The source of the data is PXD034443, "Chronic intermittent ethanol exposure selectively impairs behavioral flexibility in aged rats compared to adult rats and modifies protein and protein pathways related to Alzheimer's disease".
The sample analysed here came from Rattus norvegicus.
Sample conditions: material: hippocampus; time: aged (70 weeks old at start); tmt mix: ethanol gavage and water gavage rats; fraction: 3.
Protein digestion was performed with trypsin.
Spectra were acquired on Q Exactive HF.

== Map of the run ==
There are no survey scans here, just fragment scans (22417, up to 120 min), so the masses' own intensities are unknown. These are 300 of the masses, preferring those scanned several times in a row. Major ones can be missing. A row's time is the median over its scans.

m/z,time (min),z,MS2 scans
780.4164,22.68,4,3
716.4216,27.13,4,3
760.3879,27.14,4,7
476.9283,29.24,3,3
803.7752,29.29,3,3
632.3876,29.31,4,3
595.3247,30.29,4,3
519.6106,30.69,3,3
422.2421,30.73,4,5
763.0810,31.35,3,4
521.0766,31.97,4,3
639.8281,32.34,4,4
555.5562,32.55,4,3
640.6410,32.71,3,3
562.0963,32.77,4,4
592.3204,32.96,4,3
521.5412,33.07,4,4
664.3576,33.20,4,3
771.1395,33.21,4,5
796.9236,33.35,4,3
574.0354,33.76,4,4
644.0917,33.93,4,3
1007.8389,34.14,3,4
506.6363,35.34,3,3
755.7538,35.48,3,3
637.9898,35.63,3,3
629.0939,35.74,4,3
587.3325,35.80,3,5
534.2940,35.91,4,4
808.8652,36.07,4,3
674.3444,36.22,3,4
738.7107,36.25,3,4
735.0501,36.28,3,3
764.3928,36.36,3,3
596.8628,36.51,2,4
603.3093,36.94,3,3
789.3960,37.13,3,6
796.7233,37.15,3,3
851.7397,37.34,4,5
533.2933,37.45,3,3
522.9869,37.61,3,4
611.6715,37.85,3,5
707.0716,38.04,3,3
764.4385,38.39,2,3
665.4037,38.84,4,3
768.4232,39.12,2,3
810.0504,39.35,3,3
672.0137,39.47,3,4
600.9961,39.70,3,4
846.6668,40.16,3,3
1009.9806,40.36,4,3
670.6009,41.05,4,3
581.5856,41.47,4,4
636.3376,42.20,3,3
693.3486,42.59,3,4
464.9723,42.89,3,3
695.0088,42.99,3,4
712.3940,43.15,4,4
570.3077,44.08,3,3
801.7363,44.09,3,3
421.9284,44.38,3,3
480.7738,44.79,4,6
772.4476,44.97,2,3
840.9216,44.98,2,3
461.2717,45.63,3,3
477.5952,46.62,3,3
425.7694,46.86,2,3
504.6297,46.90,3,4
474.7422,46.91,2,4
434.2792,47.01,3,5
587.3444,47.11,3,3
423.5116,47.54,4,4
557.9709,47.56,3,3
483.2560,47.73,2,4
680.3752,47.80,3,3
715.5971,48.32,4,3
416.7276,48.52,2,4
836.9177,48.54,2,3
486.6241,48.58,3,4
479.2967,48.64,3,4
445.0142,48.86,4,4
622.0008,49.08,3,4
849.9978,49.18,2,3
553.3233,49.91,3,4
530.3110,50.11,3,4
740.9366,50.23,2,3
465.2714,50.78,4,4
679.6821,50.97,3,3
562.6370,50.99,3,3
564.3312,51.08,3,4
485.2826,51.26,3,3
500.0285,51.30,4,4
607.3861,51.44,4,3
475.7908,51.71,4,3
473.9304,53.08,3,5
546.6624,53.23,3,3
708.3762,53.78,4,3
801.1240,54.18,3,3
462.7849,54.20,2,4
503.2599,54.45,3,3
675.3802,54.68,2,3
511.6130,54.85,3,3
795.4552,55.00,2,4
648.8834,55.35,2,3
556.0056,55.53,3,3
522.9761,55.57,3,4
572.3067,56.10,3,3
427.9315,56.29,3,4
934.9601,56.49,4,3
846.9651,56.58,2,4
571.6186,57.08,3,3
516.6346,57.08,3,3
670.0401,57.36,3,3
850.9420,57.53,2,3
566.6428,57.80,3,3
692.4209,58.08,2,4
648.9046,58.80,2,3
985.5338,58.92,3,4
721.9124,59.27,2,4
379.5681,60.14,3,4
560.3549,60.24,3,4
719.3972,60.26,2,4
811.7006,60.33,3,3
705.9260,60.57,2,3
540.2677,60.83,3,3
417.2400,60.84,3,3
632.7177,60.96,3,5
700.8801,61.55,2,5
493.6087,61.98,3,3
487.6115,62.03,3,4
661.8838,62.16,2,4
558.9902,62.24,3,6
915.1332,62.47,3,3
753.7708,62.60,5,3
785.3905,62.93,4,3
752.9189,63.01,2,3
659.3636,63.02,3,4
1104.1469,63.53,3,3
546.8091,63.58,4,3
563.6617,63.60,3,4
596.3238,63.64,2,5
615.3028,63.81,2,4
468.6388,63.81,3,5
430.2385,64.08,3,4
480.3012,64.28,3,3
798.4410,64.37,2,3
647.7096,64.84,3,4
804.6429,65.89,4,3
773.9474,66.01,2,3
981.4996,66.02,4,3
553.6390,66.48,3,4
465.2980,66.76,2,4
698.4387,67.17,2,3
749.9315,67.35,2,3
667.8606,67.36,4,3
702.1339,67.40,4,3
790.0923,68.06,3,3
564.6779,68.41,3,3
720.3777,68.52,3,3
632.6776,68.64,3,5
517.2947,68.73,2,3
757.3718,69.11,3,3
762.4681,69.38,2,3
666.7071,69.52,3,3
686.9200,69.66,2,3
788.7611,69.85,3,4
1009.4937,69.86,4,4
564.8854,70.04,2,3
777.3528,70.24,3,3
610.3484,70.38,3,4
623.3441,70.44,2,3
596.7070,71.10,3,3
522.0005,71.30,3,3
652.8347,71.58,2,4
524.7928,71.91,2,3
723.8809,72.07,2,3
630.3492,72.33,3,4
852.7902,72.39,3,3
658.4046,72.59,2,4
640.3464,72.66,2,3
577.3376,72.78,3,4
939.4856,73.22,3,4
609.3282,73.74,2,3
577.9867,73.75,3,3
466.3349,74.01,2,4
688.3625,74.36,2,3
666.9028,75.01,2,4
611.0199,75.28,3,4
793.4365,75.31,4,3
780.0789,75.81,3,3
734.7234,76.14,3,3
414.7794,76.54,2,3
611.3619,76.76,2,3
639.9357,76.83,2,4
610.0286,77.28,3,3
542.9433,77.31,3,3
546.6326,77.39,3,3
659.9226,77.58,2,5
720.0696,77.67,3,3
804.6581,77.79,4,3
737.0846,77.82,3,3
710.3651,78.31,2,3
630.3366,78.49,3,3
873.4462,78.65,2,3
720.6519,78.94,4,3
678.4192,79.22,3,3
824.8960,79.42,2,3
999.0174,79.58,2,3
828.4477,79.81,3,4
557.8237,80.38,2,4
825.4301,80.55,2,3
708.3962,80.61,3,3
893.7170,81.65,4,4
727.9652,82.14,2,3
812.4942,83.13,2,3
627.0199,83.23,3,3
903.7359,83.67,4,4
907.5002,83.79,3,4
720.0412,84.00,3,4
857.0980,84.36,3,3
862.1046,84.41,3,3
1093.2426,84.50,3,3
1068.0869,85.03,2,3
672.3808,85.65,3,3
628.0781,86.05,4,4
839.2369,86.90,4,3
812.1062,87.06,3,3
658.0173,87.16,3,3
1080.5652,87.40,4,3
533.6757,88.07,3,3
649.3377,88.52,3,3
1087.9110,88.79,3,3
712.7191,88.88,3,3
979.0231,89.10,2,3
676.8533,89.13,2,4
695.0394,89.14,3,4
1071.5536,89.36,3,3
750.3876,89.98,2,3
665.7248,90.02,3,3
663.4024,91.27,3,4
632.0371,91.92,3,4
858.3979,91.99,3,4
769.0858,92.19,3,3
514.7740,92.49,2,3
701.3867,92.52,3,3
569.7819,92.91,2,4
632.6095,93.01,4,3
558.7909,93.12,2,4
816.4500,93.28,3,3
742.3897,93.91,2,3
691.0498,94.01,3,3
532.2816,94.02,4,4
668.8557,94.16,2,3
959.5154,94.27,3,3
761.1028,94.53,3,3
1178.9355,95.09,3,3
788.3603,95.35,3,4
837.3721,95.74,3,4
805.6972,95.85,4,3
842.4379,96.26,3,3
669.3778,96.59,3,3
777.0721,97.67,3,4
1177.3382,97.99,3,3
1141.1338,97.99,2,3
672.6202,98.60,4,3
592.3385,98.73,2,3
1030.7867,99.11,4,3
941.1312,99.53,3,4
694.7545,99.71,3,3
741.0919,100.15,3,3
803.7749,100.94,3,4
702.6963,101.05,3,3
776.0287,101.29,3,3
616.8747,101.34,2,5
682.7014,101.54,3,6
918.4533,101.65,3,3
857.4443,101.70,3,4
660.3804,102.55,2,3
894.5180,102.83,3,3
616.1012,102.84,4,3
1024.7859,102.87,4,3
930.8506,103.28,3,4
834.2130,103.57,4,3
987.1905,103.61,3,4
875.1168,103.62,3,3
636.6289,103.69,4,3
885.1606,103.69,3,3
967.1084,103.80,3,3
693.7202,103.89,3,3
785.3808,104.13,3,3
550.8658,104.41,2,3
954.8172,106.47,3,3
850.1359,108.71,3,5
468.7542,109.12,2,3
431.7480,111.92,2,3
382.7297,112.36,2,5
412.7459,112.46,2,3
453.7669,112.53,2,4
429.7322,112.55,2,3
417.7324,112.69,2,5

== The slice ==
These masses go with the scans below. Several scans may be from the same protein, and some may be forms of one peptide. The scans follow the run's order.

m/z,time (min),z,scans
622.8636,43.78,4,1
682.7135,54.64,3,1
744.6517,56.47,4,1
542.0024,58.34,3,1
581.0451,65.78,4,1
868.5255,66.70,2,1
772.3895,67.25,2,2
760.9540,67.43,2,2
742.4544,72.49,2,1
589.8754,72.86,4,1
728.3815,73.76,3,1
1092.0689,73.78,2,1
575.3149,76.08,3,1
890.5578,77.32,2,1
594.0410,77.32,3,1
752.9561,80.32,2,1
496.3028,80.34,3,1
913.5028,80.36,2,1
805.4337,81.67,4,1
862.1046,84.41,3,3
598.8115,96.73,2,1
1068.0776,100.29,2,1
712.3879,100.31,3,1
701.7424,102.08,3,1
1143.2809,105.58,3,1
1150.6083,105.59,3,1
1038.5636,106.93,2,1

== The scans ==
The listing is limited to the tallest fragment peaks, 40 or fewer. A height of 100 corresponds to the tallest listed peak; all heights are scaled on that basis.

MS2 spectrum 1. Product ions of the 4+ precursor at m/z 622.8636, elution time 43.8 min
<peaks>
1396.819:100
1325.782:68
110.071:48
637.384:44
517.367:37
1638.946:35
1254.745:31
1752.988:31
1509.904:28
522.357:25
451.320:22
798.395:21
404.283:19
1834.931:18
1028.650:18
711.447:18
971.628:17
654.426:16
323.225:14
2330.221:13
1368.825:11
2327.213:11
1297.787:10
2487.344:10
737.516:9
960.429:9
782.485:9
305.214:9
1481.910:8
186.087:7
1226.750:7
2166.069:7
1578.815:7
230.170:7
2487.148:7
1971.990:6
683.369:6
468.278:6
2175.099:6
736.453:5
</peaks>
Proposed peptides:
  (+304.21)-K(+304.21)PHGPEAALENVDAK(+304.21), 0.99
Peak annotations: {"1396.819": "b8", "1325.782": "b7", "110.071": "Imm-H", "637.384": "y3", "1638.946": "b10", "1254.745": "b6", "1752.988": "b11", "1509.904": "b9", "522.357": "y2", "451.320": "y1", "1028.650": "b4", "971.628": "b3", "1368.825": "a8", "1297.787": "a7", "737.516": "b1", "305.214": "intact tag", "1481.910": "a9", "1226.750": "a6", "736.453": "y4"}

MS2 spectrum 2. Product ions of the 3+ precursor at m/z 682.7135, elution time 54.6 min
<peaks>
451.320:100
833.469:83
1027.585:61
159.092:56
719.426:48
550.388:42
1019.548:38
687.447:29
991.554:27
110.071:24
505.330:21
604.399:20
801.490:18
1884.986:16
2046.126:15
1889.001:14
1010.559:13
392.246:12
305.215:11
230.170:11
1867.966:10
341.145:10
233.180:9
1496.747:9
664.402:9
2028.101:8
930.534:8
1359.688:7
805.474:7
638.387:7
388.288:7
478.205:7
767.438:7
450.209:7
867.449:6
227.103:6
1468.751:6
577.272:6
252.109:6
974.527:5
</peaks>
Proposed peptides:
  (+304.21)-SIVDNWPENHVK(+304.21), 0.99
Peak annotations: {"451.320": "y1", "833.469": "b5", "1027.585": "y6", "159.092": "Imm-W", "719.426": "b4", "550.388": "y2", "1019.548": "b6", "687.447": "y3", "991.554": "a6", "110.071": "Imm-H", "505.330": "b2", "604.399": "b3", "801.490": "y4", "2046.126": "parent", "1010.559": "y6-NH3", "392.246": "b1", "305.215": "intact tag", "341.145": "PEN internal", "1496.747": "b10", "930.534": "y5", "1359.688": "b9", "805.474": "a5", "478.205": "PENH internal", "227.103": "PE internal", "1468.751": "a10", "577.272": "PENHV internal", "252.109": "NH internal"}

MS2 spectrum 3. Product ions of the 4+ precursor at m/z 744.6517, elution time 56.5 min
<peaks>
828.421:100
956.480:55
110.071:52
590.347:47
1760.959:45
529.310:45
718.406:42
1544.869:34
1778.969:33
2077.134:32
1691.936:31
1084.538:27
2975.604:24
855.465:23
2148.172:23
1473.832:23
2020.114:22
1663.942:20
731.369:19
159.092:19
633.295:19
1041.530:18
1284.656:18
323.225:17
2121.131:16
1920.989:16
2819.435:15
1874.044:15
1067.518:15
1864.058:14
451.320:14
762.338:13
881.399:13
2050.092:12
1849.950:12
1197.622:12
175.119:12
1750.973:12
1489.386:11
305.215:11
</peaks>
Proposed peptides:
  (+304.21)-LGDQHADK(+304.21)AFSIQGAPSDSGPLR, 0.99
Peak annotations: {"828.421": "y8", "956.480": "y10", "110.071": "Imm-H", "590.347": "b3", "1760.959": "b11-H2O", "529.310": "y5", "718.406": "b4", "1544.869": "b9", "1778.969": "b11", "2077.134": "b14", "1691.936": "b10", "1084.538": "y11", "2975.604": "parent", "855.465": "b5", "2148.172": "b15", "1473.832": "b8", "2020.114": "b13", "1663.942": "a10", "731.369": "y7", "1041.530": "b7", "1284.656": "y13", "2121.131": "y18", "1874.044": "b12-H2O", "1067.518": "y11-NH3", "2050.092": "y17", "1197.622": "y12", "175.119": "y1", "1750.973": "a11", "305.215": "intact tag"}

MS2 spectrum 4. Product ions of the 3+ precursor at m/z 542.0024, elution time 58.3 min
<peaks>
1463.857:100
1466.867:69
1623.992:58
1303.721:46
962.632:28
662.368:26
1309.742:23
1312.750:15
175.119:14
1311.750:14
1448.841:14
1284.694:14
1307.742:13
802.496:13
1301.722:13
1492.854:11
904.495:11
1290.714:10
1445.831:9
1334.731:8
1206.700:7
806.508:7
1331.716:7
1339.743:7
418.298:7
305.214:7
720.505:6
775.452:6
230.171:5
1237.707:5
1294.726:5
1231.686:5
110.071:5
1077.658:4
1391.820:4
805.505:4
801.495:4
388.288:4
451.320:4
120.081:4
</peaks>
Proposed peptides:
  (+304.21)-LEDLELK(+304.21)R, 0.99
Peak annotations: {"1623.992": "parent", "962.632": "y5", "662.368": "b3", "175.119": "y1", "904.495": "b5", "1206.700": "y7", "418.298": "b1", "305.214": "intact tag", "720.505": "y3", "775.452": "b4", "1077.658": "y6"}

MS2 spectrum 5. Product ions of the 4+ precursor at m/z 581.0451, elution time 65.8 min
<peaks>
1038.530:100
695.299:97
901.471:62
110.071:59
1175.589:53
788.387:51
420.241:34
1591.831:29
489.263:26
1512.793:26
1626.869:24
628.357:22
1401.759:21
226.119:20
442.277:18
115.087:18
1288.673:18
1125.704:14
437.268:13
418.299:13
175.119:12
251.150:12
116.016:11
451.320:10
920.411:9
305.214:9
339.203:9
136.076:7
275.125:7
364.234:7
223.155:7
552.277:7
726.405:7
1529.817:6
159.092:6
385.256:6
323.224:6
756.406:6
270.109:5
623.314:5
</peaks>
Proposed peptides:
  (+304.21)-DC(+57.02)DPQLLHHLC(+57.02)WGPLR, 0.99
Peak annotations: {"1038.530": "y8", "695.299": "b3", "901.471": "y7", "110.071": "Imm-H", "1175.589": "y9", "788.387": "y6", "420.241": "b1", "1512.793": "y12-NH3", "1626.869": "y13", "628.357": "y5", "1401.759": "y11", "226.119": "PQ internal", "442.277": "y4", "1288.673": "y10", "175.119": "y1", "251.150": "LH internal", "920.411": "b5", "305.214": "intact tag", "339.203": "PQL internal", "275.125": "HH internal", "364.234": "LLH internal", "223.155": "LH-CO internal", "552.277": "a2", "726.405": "PQLLHH internal", "1529.817": "y12", "159.092": "Imm-W", "385.256": "y3"}

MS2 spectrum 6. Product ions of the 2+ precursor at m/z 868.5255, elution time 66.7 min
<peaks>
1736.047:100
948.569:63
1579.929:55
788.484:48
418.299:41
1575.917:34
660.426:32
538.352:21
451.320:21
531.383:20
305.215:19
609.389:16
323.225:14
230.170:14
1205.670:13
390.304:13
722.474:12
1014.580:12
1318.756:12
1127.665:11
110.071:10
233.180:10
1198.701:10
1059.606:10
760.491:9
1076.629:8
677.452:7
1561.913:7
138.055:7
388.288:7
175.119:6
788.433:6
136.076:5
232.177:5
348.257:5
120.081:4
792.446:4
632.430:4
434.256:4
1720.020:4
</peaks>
Proposed peptides:
  (+304.21)-LIEQPELASK(+304.21), 0.99
Peak annotations: {"1736.047": "parent", "948.569": "y6", "788.484": "b4", "418.299": "b1", "660.426": "b3", "538.352": "y2", "451.320": "y1", "531.383": "b2", "305.215": "intact tag", "609.389": "y3", "1205.670": "y8", "390.304": "a1", "722.474": "y4", "1014.580": "b6", "1318.756": "y9", "1127.665": "b7", "1198.701": "b8", "1059.606": "y7-NH3", "760.491": "a4", "1076.629": "y7", "632.430": "a3"}

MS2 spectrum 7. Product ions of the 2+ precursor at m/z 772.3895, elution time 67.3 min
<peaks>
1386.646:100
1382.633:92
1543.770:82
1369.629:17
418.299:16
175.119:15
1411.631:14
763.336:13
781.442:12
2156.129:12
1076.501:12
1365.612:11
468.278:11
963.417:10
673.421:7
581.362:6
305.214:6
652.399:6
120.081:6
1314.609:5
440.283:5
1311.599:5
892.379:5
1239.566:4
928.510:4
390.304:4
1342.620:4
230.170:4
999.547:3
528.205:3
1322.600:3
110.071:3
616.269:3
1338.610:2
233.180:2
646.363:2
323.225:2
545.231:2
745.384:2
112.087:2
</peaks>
Proposed peptides:
  (+304.21)-YLAEFATGN(-17.03)DR, 0.70
Peak annotations: {"1543.770": "parent", "175.119": "y1", "763.336": "y7", "781.442": "b4", "1076.501": "y10", "468.278": "b1", "963.417": "y9", "581.362": "b2", "305.214": "intact tag", "652.399": "b3", "120.081": "Imm-F", "440.283": "a1", "892.379": "y8", "928.510": "b5", "999.547": "b6", "528.205": "y5-NH3", "616.269": "y6", "545.231": "y5", "112.087": "Imm-R-NH3"}

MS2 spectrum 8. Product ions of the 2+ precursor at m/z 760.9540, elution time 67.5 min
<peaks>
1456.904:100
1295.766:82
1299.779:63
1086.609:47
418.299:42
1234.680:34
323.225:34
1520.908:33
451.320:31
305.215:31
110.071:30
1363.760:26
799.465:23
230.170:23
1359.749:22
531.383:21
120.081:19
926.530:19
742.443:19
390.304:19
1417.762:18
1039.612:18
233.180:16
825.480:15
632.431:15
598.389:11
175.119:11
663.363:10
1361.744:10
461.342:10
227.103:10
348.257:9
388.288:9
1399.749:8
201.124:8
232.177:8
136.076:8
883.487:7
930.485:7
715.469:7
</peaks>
Proposed peptides:
  (+304.21)-LLTM(+15.99)GSFK(+304.21), 0.99
Peak annotations: {"418.299": "b1", "1520.908": "parent", "451.320": "y1", "305.215": "intact tag", "531.383": "b2", "120.081": "Imm-F", "926.530": "y6-CH4SO", "742.443": "y4", "390.304": "a1", "1039.612": "y7-CH4SO", "825.480": "y5-CH4SO", "632.431": "b3", "598.389": "y2", "715.469": "b4-CH4SO"}

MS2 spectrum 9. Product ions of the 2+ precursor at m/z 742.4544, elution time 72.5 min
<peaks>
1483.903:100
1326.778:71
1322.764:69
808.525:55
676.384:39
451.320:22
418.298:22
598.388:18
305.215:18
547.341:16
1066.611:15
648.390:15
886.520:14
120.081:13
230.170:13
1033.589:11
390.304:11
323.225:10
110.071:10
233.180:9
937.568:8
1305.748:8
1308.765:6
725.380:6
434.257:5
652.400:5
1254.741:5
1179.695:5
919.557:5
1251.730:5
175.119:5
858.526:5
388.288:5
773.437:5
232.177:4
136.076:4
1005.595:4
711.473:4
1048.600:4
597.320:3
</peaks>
Proposed peptides:
  (+304.21)-IEEPLFK(+304.21), 0.85
Peak annotations: {"1483.903": "parent", "808.525": "y4", "676.384": "b3", "451.320": "y1", "418.298": "b1", "598.388": "y2", "305.215": "intact tag", "547.341": "b2", "1066.611": "y6", "648.390": "a3", "886.520": "b5", "120.081": "Imm-F", "1033.589": "b6", "390.304": "a1", "937.568": "y5", "919.557": "y5-H2O", "858.526": "a5", "773.437": "b4", "1005.595": "a6", "711.473": "y3", "1048.600": "y6-H2O"}

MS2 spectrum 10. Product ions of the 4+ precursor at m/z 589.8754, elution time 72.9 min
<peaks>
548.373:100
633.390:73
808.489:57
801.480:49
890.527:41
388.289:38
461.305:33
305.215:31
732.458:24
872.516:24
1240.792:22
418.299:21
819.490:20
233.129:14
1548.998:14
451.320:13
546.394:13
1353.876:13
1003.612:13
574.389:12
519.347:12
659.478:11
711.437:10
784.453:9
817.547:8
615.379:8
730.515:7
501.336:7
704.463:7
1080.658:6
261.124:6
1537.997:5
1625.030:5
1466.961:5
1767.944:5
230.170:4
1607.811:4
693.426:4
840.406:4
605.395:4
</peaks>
Proposed peptides:
  (+304.21)-ITNVSAIIK(+304.21)PYPK(+304.21), 0.99
Peak annotations: {"548.373": "y2", "633.390": "b3", "808.489": "y4", "801.480": "b5-H2O", "890.527": "b6", "305.215": "intact tag", "732.458": "b4", "872.516": "b6-H2O", "1240.792": "y5", "418.299": "b1", "819.490": "b5", "233.129": "PY-CO internal", "1548.998": "b9", "451.320": "y1", "546.394": "IK(+304.21) internal", "1353.876": "y6", "1003.612": "b7", "519.347": "b2", "659.478": "IIK(+304.21) internal", "711.437": "y3", "615.379": "b3-H2O", "730.515": "AIIK(+304.21) internal", "501.336": "b2-H2O", "704.463": "a4", "261.124": "PY internal", "1537.997": "y8", "1625.030": "y9", "1466.961": "y7", "693.426": "y3-H2O", "605.395": "a3"}

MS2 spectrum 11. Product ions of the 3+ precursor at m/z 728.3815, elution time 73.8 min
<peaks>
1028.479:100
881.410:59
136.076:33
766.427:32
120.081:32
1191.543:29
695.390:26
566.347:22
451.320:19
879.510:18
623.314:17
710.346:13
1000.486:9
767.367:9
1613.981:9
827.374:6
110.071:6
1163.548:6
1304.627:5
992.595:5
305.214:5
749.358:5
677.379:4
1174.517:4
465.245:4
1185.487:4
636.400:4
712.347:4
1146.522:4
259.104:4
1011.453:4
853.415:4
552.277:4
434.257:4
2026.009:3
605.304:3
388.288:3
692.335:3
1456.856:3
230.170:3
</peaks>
Proposed peptides:
  (+304.21)-C(+57.02)SASGNFYILAEDK(+304.21), 0.99
Peak annotations: {"1028.479": "b7", "881.410": "b6", "136.076": "Imm-Y", "766.427": "y4", "120.081": "Imm-F", "1191.543": "b8", "695.390": "y3", "566.347": "y2", "451.320": "y1", "879.510": "y5", "623.314": "b3", "710.346": "b4", "1000.486": "a7", "767.367": "b5", "1163.548": "a8", "1304.627": "b9", "992.595": "y6", "305.214": "intact tag", "749.358": "b5-H2O", "677.379": "y3-H2O", "1174.517": "b8-NH3", "465.245": "b1", "259.104": "SGN internal", "1011.453": "b7-NH3", "853.415": "a6", "552.277": "b2", "605.304": "b3-H2O", "692.335": "b4-H2O"}

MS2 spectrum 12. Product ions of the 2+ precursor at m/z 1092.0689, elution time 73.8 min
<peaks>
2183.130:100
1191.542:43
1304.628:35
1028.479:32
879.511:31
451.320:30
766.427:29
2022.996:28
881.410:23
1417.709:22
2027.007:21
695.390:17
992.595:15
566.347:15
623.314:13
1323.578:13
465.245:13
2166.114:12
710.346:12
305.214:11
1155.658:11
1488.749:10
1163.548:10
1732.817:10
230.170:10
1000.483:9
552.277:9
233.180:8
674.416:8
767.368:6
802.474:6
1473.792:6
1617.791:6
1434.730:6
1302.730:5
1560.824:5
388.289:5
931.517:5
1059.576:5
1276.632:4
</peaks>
The same neutral mass as scan 11, at another charge and at about the same time. Recurring here: scan 11's b8, b9, y1, y2, y3, y4, y5 and y6.
Proposed peptides:
  (+304.21)-C(+57.02)SASGNFYILAEDK(+304.21), 0.99
Peak annotations: {"2183.130": "parent", "1191.542": "b8", "1304.628": "b9", "1028.479": "b7", "879.511": "y5", "451.320": "y1", "766.427": "y4", "881.410": "b6", "1417.709": "b10", "695.390": "y3", "992.595": "y6", "566.347": "y2", "623.314": "b3", "465.245": "b1", "710.346": "b4", "305.214": "intact tag", "1155.658": "y7", "1488.749": "b11", "1163.548": "a8", "1732.817": "b13", "1000.483": "a7", "552.277": "b2", "767.368": "b5", "1473.792": "y10", "1617.791": "b12", "1302.730": "y8", "1560.824": "y11", "1276.632": "a9"}

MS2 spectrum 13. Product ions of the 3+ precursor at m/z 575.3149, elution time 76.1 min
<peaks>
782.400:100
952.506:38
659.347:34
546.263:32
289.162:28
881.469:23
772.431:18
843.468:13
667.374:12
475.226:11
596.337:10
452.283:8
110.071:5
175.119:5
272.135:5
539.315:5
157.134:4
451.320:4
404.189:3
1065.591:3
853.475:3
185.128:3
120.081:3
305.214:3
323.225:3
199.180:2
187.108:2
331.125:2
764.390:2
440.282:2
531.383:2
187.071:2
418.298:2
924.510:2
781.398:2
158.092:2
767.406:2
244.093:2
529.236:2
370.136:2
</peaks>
Proposed peptides:
  (+304.21)-FSGADVAILAADNR, 0.99
Peak annotations: {"782.400": "b5", "952.506": "b7", "659.347": "y6", "546.263": "y5", "289.162": "y2", "881.469": "b6", "772.431": "y7", "843.468": "y8", "667.374": "b4", "475.226": "y4", "596.337": "b3", "452.283": "b1", "175.119": "y1", "272.135": "y2-NH3", "539.315": "b2", "157.134": "AI-CO internal", "404.189": "y3", "1065.591": "b8", "853.475": "a6", "185.128": "AI internal", "120.081": "Imm-F", "305.214": "intact tag", "331.125": "SGAD internal", "764.390": "b5-H2O", "187.071": "AD internal", "924.510": "a7", "158.092": "y1-NH3", "244.093": "GAD internal", "529.236": "y5-NH3"}

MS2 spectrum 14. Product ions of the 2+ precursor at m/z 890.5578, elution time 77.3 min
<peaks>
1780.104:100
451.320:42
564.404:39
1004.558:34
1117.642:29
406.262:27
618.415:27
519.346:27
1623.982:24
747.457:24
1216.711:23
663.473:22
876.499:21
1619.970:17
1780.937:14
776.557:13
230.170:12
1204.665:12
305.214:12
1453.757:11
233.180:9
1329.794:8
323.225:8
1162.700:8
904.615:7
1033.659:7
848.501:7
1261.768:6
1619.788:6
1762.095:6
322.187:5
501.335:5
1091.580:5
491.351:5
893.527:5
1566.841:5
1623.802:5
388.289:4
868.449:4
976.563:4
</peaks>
Proposed peptides:
  (+304.21)-TIVEEQLVLK(+304.21), 0.99
Peak annotations: {"1780.104": "parent", "451.320": "y1", "564.404": "y2", "1004.558": "b6", "1117.642": "b7", "406.262": "b1", "618.415": "b3", "519.346": "b2", "747.457": "b4", "1216.711": "b8", "663.473": "y3", "876.499": "b5", "776.557": "y4", "305.214": "intact tag", "1329.794": "b9", "1162.700": "y7", "904.615": "y5", "1033.659": "y6", "848.501": "a5", "1261.768": "y8", "501.335": "b2-H2O", "491.351": "a2", "976.563": "a6"}

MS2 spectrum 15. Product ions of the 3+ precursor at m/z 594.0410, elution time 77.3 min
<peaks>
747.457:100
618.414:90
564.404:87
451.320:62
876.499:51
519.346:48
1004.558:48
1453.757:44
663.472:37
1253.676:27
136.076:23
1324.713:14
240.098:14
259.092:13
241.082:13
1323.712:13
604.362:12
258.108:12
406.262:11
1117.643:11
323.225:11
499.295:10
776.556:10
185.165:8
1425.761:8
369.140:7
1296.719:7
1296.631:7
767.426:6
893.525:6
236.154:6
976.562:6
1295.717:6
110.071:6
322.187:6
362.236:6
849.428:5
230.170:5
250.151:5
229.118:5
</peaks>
Same neutral mass as scan 14, at another charge and at about the same time. Recurring here: that scan's b4, b5, b6, b7, y1, y2, y3 and y4.
Proposed peptides:
  (+304.21)-TIVEEQLVLK(+304.21), 0.99
Peak annotations: {"747.457": "b4", "618.414": "b3", "564.404": "y2", "451.320": "y1", "876.499": "b5", "519.346": "b2", "1004.558": "b6", "663.472": "y3", "240.098": "EQ-H2O internal", "259.092": "EE internal", "241.082": "EE-H2O internal", "258.108": "EQ internal", "406.262": "b1", "1117.643": "b7", "776.556": "y4", "976.562": "a6", "229.118": "VE internal"}

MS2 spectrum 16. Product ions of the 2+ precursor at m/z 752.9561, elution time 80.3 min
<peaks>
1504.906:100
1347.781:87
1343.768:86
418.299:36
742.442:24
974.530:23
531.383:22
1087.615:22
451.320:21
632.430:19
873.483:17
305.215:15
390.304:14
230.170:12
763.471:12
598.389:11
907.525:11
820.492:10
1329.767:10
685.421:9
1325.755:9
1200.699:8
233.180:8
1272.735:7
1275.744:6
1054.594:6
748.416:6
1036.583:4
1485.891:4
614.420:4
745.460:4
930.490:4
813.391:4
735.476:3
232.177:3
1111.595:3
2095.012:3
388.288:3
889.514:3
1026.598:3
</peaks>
Compared with scan 8, the neutral mass is about 16.00 Da lighter. Shared peaks include scan 8's b1, b2, b3, y1, y2 and y4.
Proposed peptides:
  (+304.21)-LLTMGSFK(+304.21), 0.99
Peak annotations: {"1504.906": "parent", "418.299": "b1", "742.442": "y4", "974.530": "y6", "531.383": "b2", "1087.615": "y7", "451.320": "y1", "632.430": "b3", "873.483": "y5", "305.215": "intact tag", "390.304": "a1", "763.471": "b4", "598.389": "y2", "907.525": "b6", "820.492": "b5", "685.421": "y3", "1054.594": "b7", "1036.583": "b7-H2O", "614.420": "b3-H2O", "745.460": "b4-H2O", "735.476": "a4", "889.514": "b6-H2O", "1026.598": "a7"}

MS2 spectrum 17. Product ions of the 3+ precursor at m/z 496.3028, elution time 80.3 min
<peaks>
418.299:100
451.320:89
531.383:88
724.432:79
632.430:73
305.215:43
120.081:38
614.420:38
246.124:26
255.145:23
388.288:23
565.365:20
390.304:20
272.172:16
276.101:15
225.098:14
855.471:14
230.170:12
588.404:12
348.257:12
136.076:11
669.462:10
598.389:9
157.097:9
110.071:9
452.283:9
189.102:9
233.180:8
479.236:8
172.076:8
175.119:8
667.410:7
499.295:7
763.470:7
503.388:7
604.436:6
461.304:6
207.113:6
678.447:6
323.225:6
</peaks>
Compared with scan 16, the neutral mass is about 18.01 Da lighter. Recurring here: scan 16's b1, b2, b3, b4, y1 and y2. Shifted by that mass: that scan's y3 to 667.410, y4 to 724.432, y5 to 855.471.
Proposed peptides:
  (+304.21)-LLTMGS(-18.01)FK(+304.21), 0.90
Peak annotations: {"418.299": "b1", "451.320": "y1", "531.383": "b2", "724.432": "y4", "632.430": "b3", "305.215": "intact tag", "120.081": "Imm-F", "614.420": "b3-H2O", "390.304": "a1", "855.471": "y5", "598.389": "y2", "667.410": "y3", "763.470": "b4", "503.388": "a2", "604.436": "a3"}

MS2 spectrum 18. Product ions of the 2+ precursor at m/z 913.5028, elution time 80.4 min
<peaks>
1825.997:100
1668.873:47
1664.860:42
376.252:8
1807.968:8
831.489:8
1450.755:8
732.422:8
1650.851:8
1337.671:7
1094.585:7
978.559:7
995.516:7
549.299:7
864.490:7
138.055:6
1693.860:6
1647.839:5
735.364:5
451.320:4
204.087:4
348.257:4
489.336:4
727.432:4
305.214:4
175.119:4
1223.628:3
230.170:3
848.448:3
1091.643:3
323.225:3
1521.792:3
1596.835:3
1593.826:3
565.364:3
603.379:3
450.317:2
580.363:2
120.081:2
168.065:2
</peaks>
Proposed peptides:
  (+304.21)-ALNEVFIGESLSSR, 0.99
Peak annotations: {"1825.997": "parent", "376.252": "b1", "831.489": "b5", "1450.755": "y13", "732.422": "b4", "1337.671": "y12", "1094.585": "y10", "978.559": "b6", "995.516": "y9", "549.299": "y5", "735.364": "y7", "348.257": "a1", "489.336": "b2", "305.214": "intact tag", "175.119": "y1", "1223.628": "y11", "848.448": "y8", "1091.643": "b7", "603.379": "b3", "120.081": "Imm-F"}

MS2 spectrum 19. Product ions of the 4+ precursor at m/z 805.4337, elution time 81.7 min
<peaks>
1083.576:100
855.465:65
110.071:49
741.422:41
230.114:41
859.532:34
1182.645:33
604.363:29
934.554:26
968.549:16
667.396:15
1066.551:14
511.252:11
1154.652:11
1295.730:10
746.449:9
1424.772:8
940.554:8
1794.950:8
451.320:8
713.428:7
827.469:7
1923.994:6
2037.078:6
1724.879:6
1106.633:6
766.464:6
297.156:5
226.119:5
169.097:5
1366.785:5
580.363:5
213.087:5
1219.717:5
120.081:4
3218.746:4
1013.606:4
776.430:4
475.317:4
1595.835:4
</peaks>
Proposed peptides: no peptide assigned

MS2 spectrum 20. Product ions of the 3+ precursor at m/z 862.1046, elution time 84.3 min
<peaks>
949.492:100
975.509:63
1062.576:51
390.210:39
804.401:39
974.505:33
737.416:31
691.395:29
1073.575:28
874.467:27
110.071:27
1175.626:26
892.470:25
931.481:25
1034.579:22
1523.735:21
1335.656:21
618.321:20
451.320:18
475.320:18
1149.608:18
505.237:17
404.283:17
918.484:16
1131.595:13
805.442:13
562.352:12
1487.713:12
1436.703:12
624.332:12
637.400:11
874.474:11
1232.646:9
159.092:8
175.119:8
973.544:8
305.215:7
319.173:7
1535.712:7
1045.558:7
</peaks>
Proposed peptides:
  (+304.21)-VASENSGISTC(+57.02)TVGLWIDAGSR, 0.99
Peak annotations: {"949.492": "b7", "1062.576": "b8", "390.210": "y4", "804.401": "y7", "974.505": "y9", "691.395": "b4", "1073.575": "y10", "874.467": "b6-H2O", "892.470": "b6", "931.481": "b7-H2O", "1034.579": "a8", "618.321": "y6", "475.320": "b2", "1149.608": "b9", "505.237": "y5", "404.283": "b1", "1131.595": "b9-H2O", "805.442": "b5", "562.352": "b3", "1232.646": "b10-H2O", "159.092": "Imm-W", "175.119": "y1", "305.215": "intact tag", "319.173": "y3", "1045.558": "b8-NH3"}

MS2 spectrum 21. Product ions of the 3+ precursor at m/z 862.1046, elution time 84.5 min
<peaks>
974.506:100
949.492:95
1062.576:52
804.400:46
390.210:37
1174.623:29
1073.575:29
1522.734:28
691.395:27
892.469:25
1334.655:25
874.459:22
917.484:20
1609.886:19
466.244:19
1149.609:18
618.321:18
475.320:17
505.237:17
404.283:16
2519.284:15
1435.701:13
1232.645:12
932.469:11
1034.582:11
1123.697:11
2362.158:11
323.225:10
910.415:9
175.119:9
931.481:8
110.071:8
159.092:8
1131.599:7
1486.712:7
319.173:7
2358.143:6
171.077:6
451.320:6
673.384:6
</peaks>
The same precursor as scan 20 and at about the same time. The peaks in common include scan 20's y1, y3, y4, y5, y6, y7, y9 and y10.
Proposed peptides:
  (+304.21)-VASENSGISTC(+57.02)TVGLWIDAGSR, 0.99
Peak annotations: {"974.506": "y9", "949.492": "b7", "1062.576": "b8", "804.400": "y7", "390.210": "y4", "1174.623": "y11", "1073.575": "y10", "1522.734": "y14", "691.395": "b4", "892.469": "b6", "1334.655": "y12", "874.459": "b6-H2O", "917.484": "y8", "1149.609": "b9", "618.321": "y6", "475.320": "b2", "505.237": "y5", "404.283": "b1", "1435.701": "y13", "1232.645": "b10-H2O", "932.469": "b7-NH3", "1034.582": "a8", "175.119": "y1", "931.481": "b7-H2O", "159.092": "Imm-W", "1131.599": "b9-H2O", "319.173": "y3", "673.384": "b4-H2O"}

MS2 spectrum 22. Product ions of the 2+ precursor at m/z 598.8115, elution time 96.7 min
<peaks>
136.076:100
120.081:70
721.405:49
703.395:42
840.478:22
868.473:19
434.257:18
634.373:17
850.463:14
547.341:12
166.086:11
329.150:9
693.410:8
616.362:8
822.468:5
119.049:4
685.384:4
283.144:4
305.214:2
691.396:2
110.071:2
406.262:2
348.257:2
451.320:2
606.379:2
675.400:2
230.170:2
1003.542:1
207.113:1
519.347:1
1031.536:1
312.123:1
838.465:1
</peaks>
Proposed peptides:
  (+304.21)-ELSSFYF, 0.99
Peak annotations: {"136.076": "Imm-Y", "120.081": "Imm-F", "721.405": "b4", "703.395": "b4-H2O", "840.478": "a5", "868.473": "b5", "434.257": "b1", "634.373": "b3", "850.463": "b5-H2O", "547.341": "b2", "166.086": "y1", "329.150": "y2", "693.410": "a4", "616.362": "b3-H2O", "305.214": "intact tag", "406.262": "a1", "606.379": "a3", "1003.542": "a6", "519.347": "a2", "1031.536": "b6"}

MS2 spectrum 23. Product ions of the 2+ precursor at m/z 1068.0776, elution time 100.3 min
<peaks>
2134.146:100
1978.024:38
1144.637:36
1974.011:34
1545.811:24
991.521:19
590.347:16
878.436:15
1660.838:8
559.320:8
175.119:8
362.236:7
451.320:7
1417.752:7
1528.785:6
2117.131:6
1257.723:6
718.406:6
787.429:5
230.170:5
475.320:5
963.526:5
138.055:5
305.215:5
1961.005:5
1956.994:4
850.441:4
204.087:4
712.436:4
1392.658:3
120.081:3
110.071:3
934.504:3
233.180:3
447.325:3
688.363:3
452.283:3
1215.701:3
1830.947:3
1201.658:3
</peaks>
Proposed peptides:
  (+304.21)-GIDQC(+57.02)IPLFVEAALER, 0.99
Peak annotations: {"1144.637": "y10", "1545.811": "y13", "991.521": "b6", "590.347": "b3", "878.436": "b5", "1660.838": "y14", "559.320": "y5", "175.119": "y1", "362.236": "b1", "1417.752": "y12", "1528.785": "y13-NH3", "1257.723": "y11", "718.406": "b4", "787.429": "y7", "475.320": "b2", "963.526": "a6", "305.215": "intact tag", "850.441": "a5", "120.081": "Imm-F", "934.504": "y8", "447.325": "a2", "688.363": "y6", "1201.658": "b8"}

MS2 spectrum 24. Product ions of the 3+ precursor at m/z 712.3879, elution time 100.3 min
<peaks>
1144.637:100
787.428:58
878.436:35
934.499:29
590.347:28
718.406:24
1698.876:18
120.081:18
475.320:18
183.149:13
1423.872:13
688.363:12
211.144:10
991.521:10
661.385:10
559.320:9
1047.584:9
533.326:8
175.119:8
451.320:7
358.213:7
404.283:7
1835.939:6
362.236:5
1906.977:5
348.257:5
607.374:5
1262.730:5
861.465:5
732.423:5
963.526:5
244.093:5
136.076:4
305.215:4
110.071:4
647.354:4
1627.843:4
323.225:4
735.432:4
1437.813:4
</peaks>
Same neutral mass as scan 23, in a different charge state and at about the same time. Shared peaks include scan 23's b5, b6, y1, y5, y6, y7, y8 and y10.
Proposed peptides:
  (+304.21)-GIDQC(+57.02)IPLFVEAALER, 0.99
Peak annotations: {"1144.637": "y10", "787.428": "y7", "878.436": "b5", "934.499": "y8", "590.347": "b3", "718.406": "b4", "120.081": "Imm-F", "475.320": "b2", "183.149": "IP-CO internal", "688.363": "y6", "211.144": "IP internal", "991.521": "b6", "559.320": "y5", "1047.584": "y9", "175.119": "y1", "358.213": "PLF internal", "362.236": "b1", "963.526": "a6", "244.093": "DQ internal", "305.215": "intact tag"}

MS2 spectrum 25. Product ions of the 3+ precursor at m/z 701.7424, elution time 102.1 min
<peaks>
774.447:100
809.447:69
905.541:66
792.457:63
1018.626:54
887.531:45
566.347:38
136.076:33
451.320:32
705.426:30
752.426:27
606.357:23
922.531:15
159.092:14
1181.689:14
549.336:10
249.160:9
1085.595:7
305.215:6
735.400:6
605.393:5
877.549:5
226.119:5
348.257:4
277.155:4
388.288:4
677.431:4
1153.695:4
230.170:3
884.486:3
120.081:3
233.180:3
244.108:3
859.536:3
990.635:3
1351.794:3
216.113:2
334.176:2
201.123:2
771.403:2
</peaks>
Proposed peptides:
  (+304.21)-PFGVSLLYIGWDK(+304.21), 0.99
Peak annotations: {"774.447": "b5-H2O", "809.447": "y4", "905.541": "b6", "792.457": "b5", "1018.626": "b7", "887.531": "b6-H2O", "566.347": "y2", "136.076": "Imm-Y", "451.320": "y1", "705.426": "b4", "752.426": "y3", "606.357": "b3", "922.531": "y5", "159.092": "Imm-W", "1181.689": "b8", "549.336": "b2", "249.160": "LY-CO internal", "1085.595": "y6", "305.215": "intact tag", "735.400": "y3-NH3", "877.549": "a6", "277.155": "LY internal", "677.431": "a4", "1153.695": "a8", "120.081": "Imm-F", "244.108": "GW internal", "990.635": "a7", "1351.794": "b10", "216.113": "GW-CO internal", "334.176": "YIG internal", "201.123": "SL internal"}

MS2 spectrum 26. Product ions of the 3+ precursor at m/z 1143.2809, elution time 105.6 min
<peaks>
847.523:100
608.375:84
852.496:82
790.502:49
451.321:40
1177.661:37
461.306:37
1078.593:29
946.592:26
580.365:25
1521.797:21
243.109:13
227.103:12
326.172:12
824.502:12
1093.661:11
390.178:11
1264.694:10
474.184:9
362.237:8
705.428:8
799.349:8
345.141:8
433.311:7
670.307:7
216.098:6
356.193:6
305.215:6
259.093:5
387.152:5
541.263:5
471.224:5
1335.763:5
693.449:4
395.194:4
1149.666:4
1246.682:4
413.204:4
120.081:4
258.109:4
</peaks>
Proposed peptides:
  (+304.21)-GVFPFPEVSQEELSEINQFVGPLEK(+304.21), 0.99
Peak annotations: {"847.523": "y5", "608.375": "b3", "852.496": "b5", "790.502": "y4", "451.321": "y1", "1177.661": "b8", "461.306": "b2", "1078.593": "b7", "946.592": "y6", "580.365": "y2", "1521.797": "b11", "243.109": "NQ internal", "227.103": "PE internal", "326.172": "PEV internal", "824.502": "a5", "1093.661": "y7", "390.178": "NQF internal", "1264.694": "b9", "474.184": "SQEE internal", "362.237": "b1", "705.428": "b4", "345.141": "SQE internal", "433.311": "a2", "670.307": "PEVSQE internal", "216.098": "SQ internal", "356.193": "INQ internal", "305.215": "intact tag", "259.093": "EE internal", "387.152": "QEE internal", "541.263": "PEVSQ internal", "471.224": "PFPE internal", "1335.763": "y9", "693.449": "y3", "1149.666": "a8", "1246.682": "b9-H2O", "413.204": "PEVS internal", "120.081": "Imm-F", "258.109": "QE internal"}

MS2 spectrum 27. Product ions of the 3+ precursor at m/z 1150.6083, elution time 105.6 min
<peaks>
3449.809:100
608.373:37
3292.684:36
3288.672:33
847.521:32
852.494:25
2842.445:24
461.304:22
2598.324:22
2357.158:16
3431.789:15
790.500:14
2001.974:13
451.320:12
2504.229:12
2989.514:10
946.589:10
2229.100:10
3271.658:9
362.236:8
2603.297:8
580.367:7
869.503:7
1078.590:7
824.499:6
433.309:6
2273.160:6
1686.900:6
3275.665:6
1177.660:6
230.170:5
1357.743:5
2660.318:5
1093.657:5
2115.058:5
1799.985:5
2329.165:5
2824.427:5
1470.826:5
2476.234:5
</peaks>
Against scan 26, this peptide measures about 21.98 Da heavier. Recurring here: that scan's b7, b8, y1, y2, y4, y5, y6 and y7.
Proposed peptides:
  (+304.21)-GVFPFPEVSQEELSEINQFVGPLEK(+304.21), carrying a sodium ion in place of a proton (+21.982 Da) at an undetermined site, 0.90
Peak annotations: {"3449.809": "parent", "608.373": "b3", "847.521": "y5", "852.494": "b5", "2842.445": "y22", "461.304": "b2", "2598.324": "y20", "2357.158": "b18", "790.500": "y4", "2001.974": "b15", "451.320": "y1", "2504.229": "b19", "2989.514": "y23", "946.589": "y6", "2229.100": "b17", "362.236": "b1", "2603.297": "b20", "580.367": "y2", "1078.590": "b7", "824.499": "a5", "433.309": "a2", "2273.160": "y17", "1686.900": "y12", "1177.660": "b8", "2660.318": "b21", "1093.657": "y7", "2115.058": "b16", "1799.985": "y13", "2329.165": "a18", "2824.427": "y22-H2O", "2476.234": "a19"}

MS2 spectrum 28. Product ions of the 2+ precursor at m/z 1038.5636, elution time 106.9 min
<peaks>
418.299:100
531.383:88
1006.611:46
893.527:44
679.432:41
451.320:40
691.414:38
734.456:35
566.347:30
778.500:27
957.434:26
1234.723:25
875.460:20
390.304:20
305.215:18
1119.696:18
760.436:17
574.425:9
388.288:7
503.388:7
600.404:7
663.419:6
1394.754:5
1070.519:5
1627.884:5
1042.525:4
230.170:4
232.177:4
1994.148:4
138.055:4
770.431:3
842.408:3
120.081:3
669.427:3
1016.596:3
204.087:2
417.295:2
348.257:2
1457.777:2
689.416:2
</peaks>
Proposed peptides:
  (+304.21)-LIC(+57.02)C(+47.98)DILDVLDK(+304.21), 0.90
Peak annotations: {"418.299": "b1", "531.383": "b2", "1006.611": "y6", "893.527": "y5", "679.432": "y3", "451.320": "y1", "691.414": "b3", "566.347": "y2", "778.500": "y4", "957.434": "b5", "1234.723": "y8", "390.304": "a1", "305.215": "intact tag", "1119.696": "y7", "503.388": "a2", "663.419": "a3", "1070.519": "b6", "1042.525": "a6", "842.408": "b4"}

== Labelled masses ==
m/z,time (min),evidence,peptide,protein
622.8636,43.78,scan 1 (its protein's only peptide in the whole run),(+304.21)-K(+304.21)PHGPEAALENVDAK(+304.21),Cblb (rests on one peptide)
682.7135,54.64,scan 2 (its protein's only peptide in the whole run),(+304.21)-SIVDNWPENHVK(+304.21),Me2 (rests on one peptide)
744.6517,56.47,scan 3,(+304.21)-LGDQHADK(+304.21)AFSIQGAPSDSGPLR,Amph
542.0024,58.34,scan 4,(+304.21)-LEDLELK(+304.21)R,Ppp2r5e
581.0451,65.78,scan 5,(+304.21)-DC(+57.02)DPQLLHHLC(+57.02)WGPLR,Pi4ka
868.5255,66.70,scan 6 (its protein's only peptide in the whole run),(+304.21)-LIEQPELASK(+304.21),Dhfr (rests on one peptide)
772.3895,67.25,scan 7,(+304.21)-YLAEFATGN(-17.03)DR (uncertain),"Ywhae, if the peptide is right"
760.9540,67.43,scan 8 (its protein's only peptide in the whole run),(+304.21)-LLTM(+15.99)GSFK(+304.21),Cacna2d3 (rests on one peptide)
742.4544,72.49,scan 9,(+304.21)-IEEPLFK(+304.21),-
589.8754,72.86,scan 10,(+304.21)-ITNVSAIIK(+304.21)PYPK(+304.21),Pi4ka
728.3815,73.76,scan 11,(+304.21)-C(+57.02)SASGNFYILAEDK(+304.21),Iars2
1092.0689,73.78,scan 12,(+304.21)-C(+57.02)SASGNFYILAEDK(+304.21),Iars2
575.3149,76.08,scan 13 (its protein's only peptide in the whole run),(+304.21)-FSGADVAILAADNR,Kndc1 (rests on one peptide)
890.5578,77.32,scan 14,(+304.21)-TIVEEQLVLK(+304.21),Acad9
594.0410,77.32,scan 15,(+304.21)-TIVEEQLVLK(+304.21),Acad9
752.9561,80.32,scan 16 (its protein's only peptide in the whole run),(+304.21)-LLTMGSFK(+304.21),Cacna2d3 (rests on one peptide)
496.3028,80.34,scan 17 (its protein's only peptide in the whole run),(+304.21)-LLTMGS(-18.01)FK(+304.21),Cacna2d3 (rests on one peptide)
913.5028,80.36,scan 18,(+304.21)-ALNEVFIGESLSSR,Nadk2
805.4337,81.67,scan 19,unlabelled,-
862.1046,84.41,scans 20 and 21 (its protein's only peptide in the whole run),(+304.21)-VASENSGISTC(+57.02)TVGLWIDAGSR,Pmpcb (rests on one peptide)
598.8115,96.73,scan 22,(+304.21)-ELSSFYF,Iars2
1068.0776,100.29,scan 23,(+304.21)-GIDQC(+57.02)IPLFVEAALER,Ipo7
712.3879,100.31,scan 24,(+304.21)-GIDQC(+57.02)IPLFVEAALER,Ipo7
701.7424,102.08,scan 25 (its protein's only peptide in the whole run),(+304.21)-PFGVSLLYIGWDK(+304.21),Psma4 (rests on one peptide)
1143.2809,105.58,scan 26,(+304.21)-GVFPFPEVSQEELSEINQFVGPLEK(+304.21),Acad9
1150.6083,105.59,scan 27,(+304.21)-GVFPFPEVSQEELSEINQFVGPLEK(+304.21) with a sodium ion in place of a proton (+21.982 Da); the site is not settled,Acad9
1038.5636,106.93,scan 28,(+304.21)-LIC(+57.02)C(+47.98)DILDVLDK(+304.21),Ywhae

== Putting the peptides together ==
- Scans 5 and 10: 2 peptides of Phosphatidylinositol 4-kinase alpha (Pi4ka, O08662). These scans cover residues 1199-1214 and 1735-1747 of its 2096 residues.
- Scans 11, 12 and 22: 2 peptides of Isoleucine--tRNA ligase, mitochondrial (Iars2, A0A0G2K261). These scans cover residues 323-336 and 793-799 of its 986 residues.
- Scans 14, 15, 26 and 27: 2 peptides of Complex I assembly factor ACAD9, mitochondrial (Acad9, B1WC61). These scans cover residues 56-80 and 526-535 of its 625 residues.